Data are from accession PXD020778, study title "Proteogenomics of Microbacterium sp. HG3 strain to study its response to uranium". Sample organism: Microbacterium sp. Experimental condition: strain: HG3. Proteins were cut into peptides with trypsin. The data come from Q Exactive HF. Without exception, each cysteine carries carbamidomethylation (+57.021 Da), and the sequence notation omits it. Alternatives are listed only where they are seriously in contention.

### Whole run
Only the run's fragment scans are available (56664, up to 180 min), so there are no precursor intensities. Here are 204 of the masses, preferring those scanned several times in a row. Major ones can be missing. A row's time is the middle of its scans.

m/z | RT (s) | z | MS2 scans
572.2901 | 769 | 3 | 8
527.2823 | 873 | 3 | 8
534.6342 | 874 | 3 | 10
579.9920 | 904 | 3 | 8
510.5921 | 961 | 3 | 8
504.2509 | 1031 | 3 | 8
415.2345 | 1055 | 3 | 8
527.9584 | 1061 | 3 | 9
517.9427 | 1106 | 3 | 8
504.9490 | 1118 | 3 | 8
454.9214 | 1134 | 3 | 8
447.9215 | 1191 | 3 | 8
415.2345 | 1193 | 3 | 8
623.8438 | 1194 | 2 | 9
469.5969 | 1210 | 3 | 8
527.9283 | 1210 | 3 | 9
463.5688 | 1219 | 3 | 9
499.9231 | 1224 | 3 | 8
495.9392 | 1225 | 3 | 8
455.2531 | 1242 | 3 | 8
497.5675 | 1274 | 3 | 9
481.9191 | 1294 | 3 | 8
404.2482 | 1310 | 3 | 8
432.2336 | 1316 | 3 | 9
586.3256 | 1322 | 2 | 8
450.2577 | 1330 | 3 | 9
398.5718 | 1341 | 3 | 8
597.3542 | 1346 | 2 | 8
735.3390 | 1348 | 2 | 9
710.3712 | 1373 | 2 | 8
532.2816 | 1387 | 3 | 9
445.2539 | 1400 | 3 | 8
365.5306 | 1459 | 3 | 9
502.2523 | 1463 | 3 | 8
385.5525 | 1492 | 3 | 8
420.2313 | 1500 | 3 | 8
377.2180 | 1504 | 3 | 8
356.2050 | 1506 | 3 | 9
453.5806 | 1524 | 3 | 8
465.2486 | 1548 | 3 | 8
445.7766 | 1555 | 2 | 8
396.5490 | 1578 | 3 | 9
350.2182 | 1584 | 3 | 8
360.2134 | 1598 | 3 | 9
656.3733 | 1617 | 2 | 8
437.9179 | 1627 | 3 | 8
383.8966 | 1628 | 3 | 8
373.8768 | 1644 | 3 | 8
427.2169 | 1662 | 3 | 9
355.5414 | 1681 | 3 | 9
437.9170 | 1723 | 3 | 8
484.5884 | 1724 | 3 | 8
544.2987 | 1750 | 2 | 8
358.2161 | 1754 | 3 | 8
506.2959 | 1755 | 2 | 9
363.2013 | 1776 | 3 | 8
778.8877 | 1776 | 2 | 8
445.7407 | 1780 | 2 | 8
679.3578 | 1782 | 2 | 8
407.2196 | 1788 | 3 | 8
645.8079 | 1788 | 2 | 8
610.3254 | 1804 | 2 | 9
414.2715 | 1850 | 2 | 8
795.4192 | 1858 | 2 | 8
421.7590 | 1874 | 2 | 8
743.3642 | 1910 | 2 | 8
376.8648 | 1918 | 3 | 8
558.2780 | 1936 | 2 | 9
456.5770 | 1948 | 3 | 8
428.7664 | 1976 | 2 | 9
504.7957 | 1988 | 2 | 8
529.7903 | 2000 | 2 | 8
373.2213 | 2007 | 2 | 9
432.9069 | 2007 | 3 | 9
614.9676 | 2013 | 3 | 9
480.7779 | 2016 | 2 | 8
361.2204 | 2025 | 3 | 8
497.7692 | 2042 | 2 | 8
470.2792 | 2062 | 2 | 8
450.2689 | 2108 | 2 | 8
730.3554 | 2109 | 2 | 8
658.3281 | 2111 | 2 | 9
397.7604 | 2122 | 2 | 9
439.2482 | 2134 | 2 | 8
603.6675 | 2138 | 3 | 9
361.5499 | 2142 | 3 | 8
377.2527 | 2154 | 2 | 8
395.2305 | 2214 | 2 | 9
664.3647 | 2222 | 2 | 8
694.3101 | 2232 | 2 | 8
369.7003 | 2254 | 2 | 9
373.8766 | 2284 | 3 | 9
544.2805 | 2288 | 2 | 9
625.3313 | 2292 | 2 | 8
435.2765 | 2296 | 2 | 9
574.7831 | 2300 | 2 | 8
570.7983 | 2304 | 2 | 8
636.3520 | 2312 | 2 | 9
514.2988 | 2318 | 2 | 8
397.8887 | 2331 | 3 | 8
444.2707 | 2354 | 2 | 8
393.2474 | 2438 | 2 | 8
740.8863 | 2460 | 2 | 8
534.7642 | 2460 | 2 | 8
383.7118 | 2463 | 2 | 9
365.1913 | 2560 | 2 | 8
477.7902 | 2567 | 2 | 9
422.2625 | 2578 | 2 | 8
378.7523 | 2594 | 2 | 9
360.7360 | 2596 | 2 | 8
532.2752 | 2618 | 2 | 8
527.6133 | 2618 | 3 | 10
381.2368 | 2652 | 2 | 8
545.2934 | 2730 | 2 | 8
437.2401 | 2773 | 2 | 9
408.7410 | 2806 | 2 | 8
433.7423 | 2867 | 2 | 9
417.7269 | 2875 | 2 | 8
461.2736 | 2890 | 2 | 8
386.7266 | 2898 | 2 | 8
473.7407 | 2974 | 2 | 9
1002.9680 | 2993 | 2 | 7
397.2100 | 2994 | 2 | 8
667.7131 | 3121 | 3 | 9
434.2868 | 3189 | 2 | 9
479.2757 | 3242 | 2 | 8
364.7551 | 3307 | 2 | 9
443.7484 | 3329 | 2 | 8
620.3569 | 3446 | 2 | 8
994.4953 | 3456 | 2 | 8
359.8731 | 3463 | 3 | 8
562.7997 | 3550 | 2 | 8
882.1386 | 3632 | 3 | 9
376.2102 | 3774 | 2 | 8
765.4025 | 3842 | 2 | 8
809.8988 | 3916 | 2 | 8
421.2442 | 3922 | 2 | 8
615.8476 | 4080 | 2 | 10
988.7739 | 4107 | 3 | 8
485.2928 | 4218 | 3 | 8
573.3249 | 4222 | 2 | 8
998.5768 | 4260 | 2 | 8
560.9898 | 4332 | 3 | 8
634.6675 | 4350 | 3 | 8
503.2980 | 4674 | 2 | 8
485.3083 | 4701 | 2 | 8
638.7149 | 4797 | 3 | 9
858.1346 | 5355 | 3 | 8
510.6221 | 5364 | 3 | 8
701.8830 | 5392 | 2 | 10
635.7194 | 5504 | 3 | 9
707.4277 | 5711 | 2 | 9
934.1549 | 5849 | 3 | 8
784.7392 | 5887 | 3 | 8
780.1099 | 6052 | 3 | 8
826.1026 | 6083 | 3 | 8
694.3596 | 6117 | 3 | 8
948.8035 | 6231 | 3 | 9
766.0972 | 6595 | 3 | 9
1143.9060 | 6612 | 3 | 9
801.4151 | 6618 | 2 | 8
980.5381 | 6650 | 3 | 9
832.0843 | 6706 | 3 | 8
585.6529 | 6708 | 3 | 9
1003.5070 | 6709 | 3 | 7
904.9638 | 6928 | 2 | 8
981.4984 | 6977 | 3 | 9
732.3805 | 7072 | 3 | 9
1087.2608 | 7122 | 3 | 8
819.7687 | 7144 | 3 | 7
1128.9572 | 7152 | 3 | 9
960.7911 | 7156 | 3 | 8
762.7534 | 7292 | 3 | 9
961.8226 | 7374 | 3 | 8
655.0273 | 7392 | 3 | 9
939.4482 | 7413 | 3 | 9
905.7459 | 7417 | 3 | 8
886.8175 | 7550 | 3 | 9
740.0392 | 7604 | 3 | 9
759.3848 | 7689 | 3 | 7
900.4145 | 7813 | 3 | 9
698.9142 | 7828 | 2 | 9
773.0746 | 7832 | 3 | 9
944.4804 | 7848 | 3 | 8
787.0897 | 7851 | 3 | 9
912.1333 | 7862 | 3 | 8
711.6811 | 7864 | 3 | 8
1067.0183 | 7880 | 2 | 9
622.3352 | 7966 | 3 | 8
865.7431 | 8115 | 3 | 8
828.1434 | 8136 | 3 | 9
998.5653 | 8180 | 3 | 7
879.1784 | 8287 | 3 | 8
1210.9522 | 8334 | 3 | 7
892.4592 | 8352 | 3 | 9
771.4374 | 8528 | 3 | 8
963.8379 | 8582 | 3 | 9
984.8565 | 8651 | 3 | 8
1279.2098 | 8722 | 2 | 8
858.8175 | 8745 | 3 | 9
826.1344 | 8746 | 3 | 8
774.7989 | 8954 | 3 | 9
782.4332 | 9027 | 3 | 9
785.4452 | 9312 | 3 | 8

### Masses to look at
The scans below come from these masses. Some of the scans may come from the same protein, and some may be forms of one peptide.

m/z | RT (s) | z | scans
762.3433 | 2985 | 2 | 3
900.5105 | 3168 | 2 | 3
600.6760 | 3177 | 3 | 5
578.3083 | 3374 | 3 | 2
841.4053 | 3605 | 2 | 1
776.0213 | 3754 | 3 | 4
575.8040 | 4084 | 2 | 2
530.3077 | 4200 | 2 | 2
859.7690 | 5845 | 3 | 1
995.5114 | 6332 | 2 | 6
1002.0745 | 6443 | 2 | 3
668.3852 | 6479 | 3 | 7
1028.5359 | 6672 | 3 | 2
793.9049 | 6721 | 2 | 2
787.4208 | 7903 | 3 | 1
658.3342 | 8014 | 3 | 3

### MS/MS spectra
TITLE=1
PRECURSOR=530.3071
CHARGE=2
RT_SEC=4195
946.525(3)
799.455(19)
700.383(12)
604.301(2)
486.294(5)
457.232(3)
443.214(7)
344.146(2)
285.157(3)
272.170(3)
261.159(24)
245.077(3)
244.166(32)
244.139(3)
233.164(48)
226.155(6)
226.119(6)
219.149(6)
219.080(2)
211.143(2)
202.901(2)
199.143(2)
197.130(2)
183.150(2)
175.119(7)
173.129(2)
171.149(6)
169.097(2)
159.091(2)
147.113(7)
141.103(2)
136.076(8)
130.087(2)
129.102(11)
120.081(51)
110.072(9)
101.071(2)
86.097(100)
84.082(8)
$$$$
Ranking: {"IFVVDELPK": "99%"}
Fragment annotation: 147.113 (y1); 244.166 (y2); 486.294 (y4); 700.383 (y6); 799.455 (y7); 946.525 (y8); 261.159 (b2); 129.102 (y1-18); 130.087 (y1-17); 226.155 (y2-18); 233.164 (a2); 171.149 (internal VV-28); 183.150 (internal LP-28); 199.143 (internal VV); 211.143 (internal LP); 245.077 (internal DE); 344.146 (internal VDE); 443.214 (internal VVDE); 457.232 (internal VDEL); 84.082 (immonium K-17); 86.097 (immonium L/I); 120.081 (immonium F)

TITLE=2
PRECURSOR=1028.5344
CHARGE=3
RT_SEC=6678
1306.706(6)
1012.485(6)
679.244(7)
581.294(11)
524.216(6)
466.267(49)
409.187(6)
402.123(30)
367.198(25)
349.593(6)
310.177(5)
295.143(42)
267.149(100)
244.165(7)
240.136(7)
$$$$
Ranking: {"FFNDGDIIEGTIVKIDRDEVLLDVGYK": "90%"}
Source protein: 30S ribosomal protein S1 (rpsA, A0ACD4B9M4, Microbacterium maritypicum)
Fragment annotation: 310.177 (y2); 367.198 (y3); 466.267 (y4); 581.294 (y5); 1306.706 (y11); 295.143 (b2); 409.187 (b3); 524.216 (b4); 679.244 (b6-17); 267.149 (a2); 402.123 (internal NDGD)

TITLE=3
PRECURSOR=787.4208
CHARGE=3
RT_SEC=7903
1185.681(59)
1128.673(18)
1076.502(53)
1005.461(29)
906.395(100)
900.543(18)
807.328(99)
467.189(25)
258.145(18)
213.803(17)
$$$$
Ranking: {"HDVDPNEVVAVGDLVEALVLQ[Deamidated]K": "75%"}
Source protein: 30S ribosomal protein S1 (rpsA, A0ACD4B9M4, Microbacterium maritypicum), if the peptide is right
Fragment annotation: 900.543 (y8); 1185.681 (y11); 467.189 (b4); 807.328 (b7); 906.395 (b8); 1005.461 (b9); 1076.502 (b10); 258.145 (y2-18)

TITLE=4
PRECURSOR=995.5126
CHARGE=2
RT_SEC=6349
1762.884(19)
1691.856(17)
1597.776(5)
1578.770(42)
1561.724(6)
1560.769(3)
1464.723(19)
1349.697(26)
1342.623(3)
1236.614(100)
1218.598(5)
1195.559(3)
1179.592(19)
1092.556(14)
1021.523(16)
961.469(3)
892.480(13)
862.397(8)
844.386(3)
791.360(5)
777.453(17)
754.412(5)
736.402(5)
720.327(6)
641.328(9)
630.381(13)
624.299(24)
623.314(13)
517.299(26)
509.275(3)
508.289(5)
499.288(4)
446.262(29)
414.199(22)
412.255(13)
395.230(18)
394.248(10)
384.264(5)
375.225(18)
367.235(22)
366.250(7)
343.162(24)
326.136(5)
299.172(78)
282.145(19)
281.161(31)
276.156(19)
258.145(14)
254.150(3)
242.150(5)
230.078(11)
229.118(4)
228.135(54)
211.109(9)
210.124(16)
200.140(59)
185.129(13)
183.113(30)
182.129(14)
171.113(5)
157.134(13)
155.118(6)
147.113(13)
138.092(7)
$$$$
Ranking: {"QVAINDIGSAEDFLAAVEK": "99%"}
Source protein: 30S ribosomal protein S1 (rpsA, A0ACD4B9M4, Microbacterium maritypicum)
Fragment annotation: 147.113 (y1); 276.156 (y2); 375.225 (y3); 446.262 (y4); 517.299 (y5); 630.381 (y6); 777.453 (y7); 892.480 (y8); 1021.523 (y9); 1092.556 (y10); 1179.592 (y11); 1236.614 (y12); 1349.697 (y13); 1464.723 (y14); 1578.770 (y15); 1691.856 (y16); 1762.884 (y17); 228.135 (b2); 299.172 (b3); 412.255 (b4); 641.328 (b6); 754.412 (b7); 258.145 (y2-18); 499.288 (y5-18); 1218.598 (y12-18); 1560.769 (y15-18); 210.124 (b2-18); 211.109 (b2-17); 281.161 (b3-18); 282.145 (b3-17); 394.248 (b4-18); 395.230 (b4-17); 508.289 (b5-18); 509.275 (b5-17); 623.314 (b6-18); 624.299 (b6-17); 736.402 (b7-18); 1195.559 (b12-18); 1342.623 (b13-18); 1597.776 (b16-18); 200.140 (a2); 384.264 (a4); 157.134 (internal AI-28); 171.113 (internal VA); 185.129 (internal AI); 229.118 (internal DI); 230.078 (internal ND); 242.150 (internal AAV); 343.162 (internal IND); 414.199 (internal AIND)

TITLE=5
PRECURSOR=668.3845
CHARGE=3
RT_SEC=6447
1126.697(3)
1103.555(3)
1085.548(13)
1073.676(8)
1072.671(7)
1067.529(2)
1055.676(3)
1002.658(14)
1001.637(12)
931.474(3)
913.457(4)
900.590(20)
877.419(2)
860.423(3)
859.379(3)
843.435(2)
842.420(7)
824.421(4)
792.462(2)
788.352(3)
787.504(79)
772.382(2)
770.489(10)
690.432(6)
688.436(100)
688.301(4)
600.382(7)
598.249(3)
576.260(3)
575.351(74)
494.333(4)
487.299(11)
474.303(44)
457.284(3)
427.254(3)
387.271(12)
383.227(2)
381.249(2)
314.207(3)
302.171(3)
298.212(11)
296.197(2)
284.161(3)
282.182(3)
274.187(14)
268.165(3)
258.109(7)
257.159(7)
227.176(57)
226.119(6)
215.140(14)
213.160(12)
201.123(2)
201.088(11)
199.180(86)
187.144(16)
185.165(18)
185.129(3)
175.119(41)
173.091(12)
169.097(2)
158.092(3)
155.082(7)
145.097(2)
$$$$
Ranking: {"LLAEGSTSTAATLVITSLVR": "99%"}
Fragment annotation: 175.119 (y1); 274.187 (y2); 387.271 (y3); 474.303 (y4); 575.351 (y5); 688.436 (y6); 787.504 (y7); 900.590 (y8); 1001.637 (y9); 1072.671 (y10); 227.176 (b2); 298.212 (b3); 427.254 (b4); 931.474 (b10); 1103.555 (b12); 158.092 (y1-17); 257.159 (y2-17); 842.420 (b9-18); 913.457 (b10-18); 1085.548 (b12-18); 199.180 (a2); 145.097 (internal TA-28); 155.082 (internal TA-18); 173.091 (internal TA); 185.129 (internal LA); 185.165 (internal LV-28); 187.144 (internal TL-28); 201.088 (internal AE); 201.123 (internal SL); 213.160 (internal LV); 215.140 (internal TL); 258.109 (internal AEG); 284.161 (internal ITS-18); 296.197 (internal TLV-18); 302.171 (internal ITS); 314.207 (internal TLV); 1073.676 (y10 13C)

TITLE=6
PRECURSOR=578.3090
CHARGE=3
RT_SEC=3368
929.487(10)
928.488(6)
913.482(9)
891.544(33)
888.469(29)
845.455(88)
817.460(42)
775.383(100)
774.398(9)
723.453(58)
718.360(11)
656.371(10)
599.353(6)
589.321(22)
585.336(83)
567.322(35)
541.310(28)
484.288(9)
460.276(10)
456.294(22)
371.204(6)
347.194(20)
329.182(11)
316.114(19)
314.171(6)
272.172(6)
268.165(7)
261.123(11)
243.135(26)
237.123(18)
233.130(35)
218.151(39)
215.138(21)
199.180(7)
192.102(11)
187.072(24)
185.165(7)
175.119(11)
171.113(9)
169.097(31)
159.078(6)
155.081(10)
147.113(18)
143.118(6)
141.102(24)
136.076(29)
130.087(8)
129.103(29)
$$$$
Ranking: {"VRDLTPYLGQ[Deamidated]EIEAK": "99%"}
Source protein: 30S ribosomal protein S1 (rpsA, A0ACD4B9M4, Microbacterium maritypicum)
Fragment annotation: 147.113 (y1); 218.151 (y2); 347.194 (y3); 460.276 (y4); 589.321 (y5); 718.360 (y6); 775.383 (y7); 888.469 (y8); 371.204 (b3); 484.288 (b4); 585.336 (b5); 845.455 (b7); 129.103 (y1-18); 130.087 (y1-17); 329.182 (y3-18); 567.322 (b5-18); 456.294 (a4); 817.460 (a7); 143.118 (internal LG-28); 159.078 (internal GQ[Deamidated]-28); 171.113 (internal LG); 187.072 (internal GQ[Deamidated]); 215.138 (internal LT); 233.130 (internal PY-28); 243.135 (internal EI); 261.123 (internal PY); 314.171 (internal IEA); 316.114 (internal GQ[Deamidated]E); 136.076 (immonium Y)

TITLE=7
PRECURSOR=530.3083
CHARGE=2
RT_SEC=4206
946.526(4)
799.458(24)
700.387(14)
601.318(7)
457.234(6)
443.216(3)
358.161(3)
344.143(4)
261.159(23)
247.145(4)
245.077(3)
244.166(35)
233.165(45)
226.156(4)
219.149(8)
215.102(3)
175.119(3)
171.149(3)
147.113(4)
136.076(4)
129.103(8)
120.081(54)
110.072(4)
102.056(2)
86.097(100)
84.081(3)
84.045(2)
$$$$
Same precursor as scan 1 and at about the same time. Shared peaks include scan 1's b2, y1, y2, y6, y7 and y8.
Ranking: {"IFVVDELPK": "99%"}
Fragment annotation: 147.113 (y1); 244.166 (y2); 601.318 (y5); 700.387 (y6); 799.458 (y7); 946.526 (y8); 261.159 (b2); 129.103 (y1-18); 226.156 (y2-18); 233.165 (a2); 215.102 (internal VD); 219.149 (internal FV-28); 245.077 (internal DE); 247.145 (internal FV); 344.143 (internal VDE); 358.161 (internal DEL); 443.216 (internal VVDE); 84.045 (immonium E-18); 84.081 (immonium K-17); 86.097 (immonium L/I); 102.056 (immonium E); 120.081 (immonium F)

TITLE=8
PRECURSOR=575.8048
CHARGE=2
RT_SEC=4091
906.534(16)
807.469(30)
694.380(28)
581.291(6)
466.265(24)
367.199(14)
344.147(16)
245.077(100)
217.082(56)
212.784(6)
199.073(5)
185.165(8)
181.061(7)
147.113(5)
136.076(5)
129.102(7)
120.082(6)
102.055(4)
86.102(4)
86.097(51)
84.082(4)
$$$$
Relative to scan 2, the neutral mass is about 1932.99 Da lighter. Shared peaks include that scan's y3, y4 and y5.
Ranking: {"DEVLLDVGYK": "99%"}
Source protein: 30S ribosomal protein S1 (rpsA, A0ACD4B9M4, Microbacterium maritypicum)
Fragment annotation: 147.113 (y1); 367.199 (y3); 466.265 (y4); 581.291 (y5); 694.380 (y6); 807.469 (y7); 906.534 (y8); 245.077 (b2); 344.147 (b3); 129.102 (y1-18); 217.082 (a2); 84.082 (immonium K-17); 86.097 (immonium L/I); 102.055 (immonium E); 136.076 (immonium Y)

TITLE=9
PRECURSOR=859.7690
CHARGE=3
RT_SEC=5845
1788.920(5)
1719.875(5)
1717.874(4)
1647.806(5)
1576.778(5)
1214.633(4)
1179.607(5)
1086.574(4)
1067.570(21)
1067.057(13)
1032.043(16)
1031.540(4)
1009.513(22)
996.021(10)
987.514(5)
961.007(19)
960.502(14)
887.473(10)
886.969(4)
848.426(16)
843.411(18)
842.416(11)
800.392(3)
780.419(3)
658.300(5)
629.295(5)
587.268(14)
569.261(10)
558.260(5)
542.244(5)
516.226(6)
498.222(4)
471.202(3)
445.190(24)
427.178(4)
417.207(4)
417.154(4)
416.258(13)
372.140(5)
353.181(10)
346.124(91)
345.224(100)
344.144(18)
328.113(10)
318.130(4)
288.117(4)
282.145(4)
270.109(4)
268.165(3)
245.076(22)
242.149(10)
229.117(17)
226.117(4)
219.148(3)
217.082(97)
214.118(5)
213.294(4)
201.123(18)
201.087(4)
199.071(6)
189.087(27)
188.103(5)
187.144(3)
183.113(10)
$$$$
Ranking: {"TDEVAAAFVDNDLIVRPFSGDGIR": "90%"}
Fragment annotation: 345.224 (y3); 848.426 (y8); 886.969 (y16^2+); 960.502 (y17^2+); 996.021 (y18^2+); 1031.540 (y19^2+); 1067.057 (y20^2+); 217.082 (b2); 346.124 (b3); 445.190 (b4); 516.226 (b5); 587.268 (b6); 658.300 (b7); 1086.574 (y10-17); 199.071 (b2-18); 328.113 (b3-18); 427.178 (b4-18); 498.222 (b5-18); 569.261 (b6-18); 189.087 (a2); 318.130 (a3); 201.123 (internal EV-28); 214.118 (internal AAA); 229.117 (internal EV); 242.149 (internal VAA); 245.076 (internal DE); 344.144 (internal DEV); 961.007 (y17^2+ 13C)

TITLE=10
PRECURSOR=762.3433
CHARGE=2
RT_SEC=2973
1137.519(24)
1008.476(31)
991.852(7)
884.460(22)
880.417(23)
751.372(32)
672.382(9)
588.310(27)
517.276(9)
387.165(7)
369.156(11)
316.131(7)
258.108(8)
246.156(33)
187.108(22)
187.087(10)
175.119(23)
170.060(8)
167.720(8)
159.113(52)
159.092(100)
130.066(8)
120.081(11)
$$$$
Ranking: {"EAWEQEYAAAQ[Deamidated]AR": "95%"}
Source protein: 30S ribosomal protein S1 (rpsA, A0ACD4B9M4, Microbacterium maritypicum)
Fragment annotation: 175.119 (y1); 246.156 (y2); 517.276 (y5); 588.310 (y6); 751.372 (y7); 880.417 (y8); 1008.476 (y9); 1137.519 (y10); 387.165 (b3); 369.156 (b3-18); 258.108 (internal EQ); 316.131 (internal WE); 159.092 (immonium W)

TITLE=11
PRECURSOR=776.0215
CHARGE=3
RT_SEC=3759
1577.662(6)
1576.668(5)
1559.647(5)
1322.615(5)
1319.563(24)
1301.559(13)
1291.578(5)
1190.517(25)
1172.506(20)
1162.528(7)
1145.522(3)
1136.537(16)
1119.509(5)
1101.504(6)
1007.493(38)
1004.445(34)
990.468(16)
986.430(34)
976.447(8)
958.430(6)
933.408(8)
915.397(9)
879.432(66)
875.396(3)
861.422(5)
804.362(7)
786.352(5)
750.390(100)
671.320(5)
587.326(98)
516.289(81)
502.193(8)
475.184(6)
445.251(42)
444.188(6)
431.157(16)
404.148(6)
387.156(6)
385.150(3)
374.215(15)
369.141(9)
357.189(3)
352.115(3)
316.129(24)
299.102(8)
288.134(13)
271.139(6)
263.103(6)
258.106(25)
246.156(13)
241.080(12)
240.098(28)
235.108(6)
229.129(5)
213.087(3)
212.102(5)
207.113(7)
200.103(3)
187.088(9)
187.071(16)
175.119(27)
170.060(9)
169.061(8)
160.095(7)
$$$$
Ranking: {"EGFDAQREAWEQEYAAAQAR": "99%"}
Source protein: 30S ribosomal protein S1 (rpsA, A0ACD4B9M4, Microbacterium maritypicum)
Fragment annotation: 175.119 (y1); 246.156 (y2); 374.215 (y3); 445.251 (y4); 516.289 (y5); 587.326 (y6); 750.390 (y7); 879.432 (y8); 1007.493 (y9); 1136.537 (y10); 1322.615 (y11); 187.071 (b2); 804.362 (b7); 933.408 (b8); 1004.445 (b9); 1190.517 (b10); 1319.563 (b11); 1576.668 (b13); 229.129 (y2-17); 357.189 (y3-17); 861.422 (y8-18); 990.468 (y9-17); 1119.509 (y10-17); 169.061 (b2-18); 316.129 (b3-18); 431.157 (b4-18); 502.193 (b5-18); 786.352 (b7-18); 915.397 (b8-18); 986.430 (b9-18); 1172.506 (b10-18); 1301.559 (b11-18); 1559.647 (b13-17); 976.447 (a9); 1162.528 (a10); 1291.578 (a11); 200.103 (internal AQ); 207.113 (internal YA-28); 235.108 (internal YA); 263.103 (internal FD); 271.139 (internal AAQ); 444.188 (internal WEQ); 1577.662 (b13 13C)

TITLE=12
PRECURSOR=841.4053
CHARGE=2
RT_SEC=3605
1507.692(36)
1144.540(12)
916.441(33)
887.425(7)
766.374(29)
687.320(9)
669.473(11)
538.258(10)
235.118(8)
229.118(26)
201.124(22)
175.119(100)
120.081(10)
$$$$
Ranking: {"DLLSDRTDVEFTDR": "90%"}
Fragment annotation: 175.119 (y1); 538.258 (y4); 766.374 (y6); 229.118 (b2); 916.441 (b8); 1144.540 (b10); 1507.692 (b13); 201.124 (a2); 120.081 (immonium F)

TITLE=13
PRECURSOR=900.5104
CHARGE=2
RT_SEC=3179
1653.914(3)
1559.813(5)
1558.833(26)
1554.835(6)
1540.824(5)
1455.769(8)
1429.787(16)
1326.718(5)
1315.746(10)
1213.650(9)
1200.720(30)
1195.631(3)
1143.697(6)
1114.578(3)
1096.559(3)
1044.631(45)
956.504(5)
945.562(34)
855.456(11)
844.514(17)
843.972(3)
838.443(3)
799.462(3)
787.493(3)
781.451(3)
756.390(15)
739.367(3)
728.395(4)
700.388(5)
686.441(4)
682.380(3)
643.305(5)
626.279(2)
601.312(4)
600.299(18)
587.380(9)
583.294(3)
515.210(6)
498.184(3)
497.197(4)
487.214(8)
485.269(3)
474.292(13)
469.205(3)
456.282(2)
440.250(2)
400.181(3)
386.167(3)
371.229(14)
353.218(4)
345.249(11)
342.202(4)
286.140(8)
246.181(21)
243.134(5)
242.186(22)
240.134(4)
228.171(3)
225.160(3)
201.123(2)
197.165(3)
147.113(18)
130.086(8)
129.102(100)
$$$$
Ranking: {"IKENDGVVTGTVIEVVK": "99%"}
Source protein: 30S ribosomal protein S1 (rpsA, A0ACD4B9M4, Microbacterium maritypicum)
Fragment annotation: 147.113 (y1); 246.181 (y2); 345.249 (y3); 474.292 (y4); 587.380 (y5); 686.441 (y6); 787.493 (y7); 844.514 (y8); 945.562 (y9); 1044.631 (y10); 1143.697 (y11); 1200.720 (y12); 1315.746 (y13); 1429.787 (y14); 1558.833 (y15); 843.972 (y16^2+); 242.186 (b2); 371.229 (b3); 485.269 (b4); 600.299 (b5); 756.390 (b7); 855.456 (b8); 956.504 (b9); 1114.578 (b11); 1213.650 (b12); 1326.718 (b13); 1455.769 (b14); 728.395 (b14^2+); 1554.835 (b15); 1653.914 (b16); 129.102 (y1-18); 130.086 (y1-17); 228.171 (y2-18); 456.282 (y4-18); 1540.824 (y15-18); 225.160 (b2-17); 353.218 (b3-18); 739.367 (b7-17); 1096.559 (b11-18); 1195.631 (b12-18); 201.123 (internal VT); 243.134 (internal IE); 342.202 (internal VIE); 386.167 (internal NDGV); 487.214 (internal KEND)

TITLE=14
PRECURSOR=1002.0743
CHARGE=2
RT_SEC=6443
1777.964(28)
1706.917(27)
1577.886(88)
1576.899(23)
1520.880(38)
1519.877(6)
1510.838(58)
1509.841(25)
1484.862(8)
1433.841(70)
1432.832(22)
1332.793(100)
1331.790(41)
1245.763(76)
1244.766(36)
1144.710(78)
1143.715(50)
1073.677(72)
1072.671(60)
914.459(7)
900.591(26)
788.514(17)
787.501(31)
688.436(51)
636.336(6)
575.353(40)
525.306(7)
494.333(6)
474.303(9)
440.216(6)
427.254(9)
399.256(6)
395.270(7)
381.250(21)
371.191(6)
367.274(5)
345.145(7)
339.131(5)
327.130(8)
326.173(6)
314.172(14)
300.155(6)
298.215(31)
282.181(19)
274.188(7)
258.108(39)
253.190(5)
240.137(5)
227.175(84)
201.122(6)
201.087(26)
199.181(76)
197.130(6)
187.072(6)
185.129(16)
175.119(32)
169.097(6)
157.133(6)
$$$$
Same neutral mass as scan 5, at another charge and at about the same time. The peaks in common include that scan's y1, y2, y4, y5, y6, y7, y8 and y10.
Ranking: {"LLAEGSTSTAATLVITSLVR": "99%"}
Fragment annotation: 175.119 (y1); 274.188 (y2); 474.303 (y4); 575.353 (y5); 688.436 (y6); 787.501 (y7); 900.591 (y8); 1072.671 (y10); 1143.715 (y11); 1244.766 (y12); 1331.790 (y13); 1432.832 (y14); 1519.877 (y15); 1576.899 (y16); 227.175 (b2); 298.215 (b3); 427.254 (b4); 199.181 (a2); 258.108 (internal AEG); 314.172 (internal LAE); 371.191 (internal LAEG); 1073.677 (y10 13C)

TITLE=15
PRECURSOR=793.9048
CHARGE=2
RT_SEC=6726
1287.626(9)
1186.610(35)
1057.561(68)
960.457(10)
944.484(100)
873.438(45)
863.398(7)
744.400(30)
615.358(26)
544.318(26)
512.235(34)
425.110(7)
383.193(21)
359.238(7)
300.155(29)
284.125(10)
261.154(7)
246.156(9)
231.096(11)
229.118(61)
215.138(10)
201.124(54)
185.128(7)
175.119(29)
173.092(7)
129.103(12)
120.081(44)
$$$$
Ranking: {"DLATEIAEEAGQLAR": "99%"}
Fragment annotation: 175.119 (y1); 246.156 (y2); 359.238 (y3); 544.318 (y5); 615.358 (y6); 744.400 (y7); 873.438 (y8); 944.484 (y9); 1057.561 (y10); 1186.610 (y11); 229.118 (b2); 300.155 (b3); 383.193 (b4-18); 512.235 (b5-18); 201.124 (a2); 173.092 (internal AT); 185.128 (internal LA); 231.096 (internal TE)

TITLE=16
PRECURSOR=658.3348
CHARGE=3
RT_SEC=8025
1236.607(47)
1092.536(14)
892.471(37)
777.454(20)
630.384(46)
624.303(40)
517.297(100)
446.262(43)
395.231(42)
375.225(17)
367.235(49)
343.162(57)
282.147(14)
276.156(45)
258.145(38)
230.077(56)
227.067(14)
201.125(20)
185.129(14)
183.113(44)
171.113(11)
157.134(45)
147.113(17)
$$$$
Compared with scan 4, the neutral mass is about 17.03 Da lighter. Recurring here: that scan's y2, y3, y4, y5, y6, y7, y8 and y12. Moved by the same mass: scan 4's b3 to 282.147, b4 to 395.231, b6 to 624.303.
Ranking: {"[Gln->pyro-Glu]-QVAINDIGSAEDFLAAVEK": "99%"}
Source protein: 30S ribosomal protein S1 (rpsA, A0ACD4B9M4, Microbacterium maritypicum)
Fragment annotation: 147.113 (y1); 276.156 (y2); 375.225 (y3); 446.262 (y4); 517.297 (y5); 630.384 (y6); 777.454 (y7); 892.471 (y8); 1236.607 (y12); 282.147 (b3); 395.231 (b4); 624.303 (b6); 258.145 (y2-18); 183.113 (a2); 367.235 (a4); 157.134 (internal AI-28); 171.113 (internal VA); 185.129 (internal AI); 230.077 (internal ND); 343.162 (internal IND)

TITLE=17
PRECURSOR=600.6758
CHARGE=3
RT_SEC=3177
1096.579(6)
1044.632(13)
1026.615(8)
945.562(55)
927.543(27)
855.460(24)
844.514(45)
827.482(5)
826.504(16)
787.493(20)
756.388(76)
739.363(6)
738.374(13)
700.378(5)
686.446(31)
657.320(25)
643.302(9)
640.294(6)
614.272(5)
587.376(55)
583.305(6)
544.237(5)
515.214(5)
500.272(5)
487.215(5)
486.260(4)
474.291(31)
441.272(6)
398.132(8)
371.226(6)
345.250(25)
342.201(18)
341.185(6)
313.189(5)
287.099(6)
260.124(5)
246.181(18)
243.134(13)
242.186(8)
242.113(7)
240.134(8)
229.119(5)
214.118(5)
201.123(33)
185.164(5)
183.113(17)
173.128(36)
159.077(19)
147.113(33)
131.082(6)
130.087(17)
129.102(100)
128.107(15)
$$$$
Same neutral mass as scan 13, at another charge and at about the same time. Shared peaks include scan 13's y3, y4, y5, y6, y7, y8, y9 and y10.
Ranking: {"IKENDGVVTGTVIEVVK": "99%"}
Source protein: 30S ribosomal protein S1 (rpsA, A0ACD4B9M4, Microbacterium maritypicum)
Fragment annotation: 147.113 (y1); 246.181 (y2); 345.250 (y3); 173.128 (y3^2+); 474.291 (y4); 587.376 (y5); 686.446 (y6); 787.493 (y7); 844.514 (y8); 945.562 (y9); 1044.632 (y10); 242.186 (b2); 371.226 (b3); 657.320 (b6); 756.388 (b7); 855.460 (b8); 129.102 (y1-18); 130.087 (y1-17); 826.504 (y8-18); 827.482 (y8-17); 927.543 (y9-18); 1026.615 (y10-18); 640.294 (b6-17); 738.374 (b7-18); 739.363 (b7-17); 131.082 (internal TG-28); 159.077 (internal TG); 183.113 (internal VT-18); 201.123 (internal VT); 229.119 (internal EV); 242.113 (internal TGT-18); 243.134 (internal IE); 260.124 (internal TGT); 287.099 (internal NDG); 342.201 (internal VIE); 441.272 (internal VIEV); 487.215 (internal KEND)

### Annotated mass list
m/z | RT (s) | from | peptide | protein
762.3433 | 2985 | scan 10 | EAWEQEYAAAQ[Deamidated]AR | rpsA
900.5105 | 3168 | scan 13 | IKENDGVVTGTVIEVVK | rpsA
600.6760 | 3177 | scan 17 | IKENDGVVTGTVIEVVK | rpsA
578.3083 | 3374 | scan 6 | VRDLTPYLGQ[Deamidated]EIEAK | rpsA
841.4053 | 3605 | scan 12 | DLLSDRTDVEFTDR | -
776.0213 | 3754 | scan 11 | EGFDAQREAWEQEYAAAQAR | rpsA
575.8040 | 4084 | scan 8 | DEVLLDVGYK | rpsA
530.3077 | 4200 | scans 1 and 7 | IFVVDELPK | -
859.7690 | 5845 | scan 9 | TDEVAAAFVDNDLIVRPFSGDGIR | -
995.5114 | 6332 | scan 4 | QVAINDIGSAEDFLAAVEK | rpsA
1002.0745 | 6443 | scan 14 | LLAEGSTSTAATLVITSLVR | -
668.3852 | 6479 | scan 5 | LLAEGSTSTAATLVITSLVR | -
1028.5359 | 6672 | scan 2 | FFNDGDIIEGTIVKIDRDEVLLDVGYK | rpsA
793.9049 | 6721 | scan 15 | DLATEIAEEAGQLAR | -
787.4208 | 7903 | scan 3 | HDVDPNEVVAVGDLVEALVLQ[Deamidated]K (uncertain) | rpsA, if the peptide is right
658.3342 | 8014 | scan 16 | [Gln->pyro-Glu]-QVAINDIGSAEDFLAAVEK | rpsA

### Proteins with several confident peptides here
- Scans 2, 4, 6, 8, 10, 11, 13, 16 and 17: 7 peptides of 30S ribosomal protein S1 (rpsA, A0ACD4B9M4, Microbacterium maritypicum). These scans cover residues 12-30, 34-60, 121-137, 160-174 and 410-429 of its 484 residues. Scan 3 may belong here too.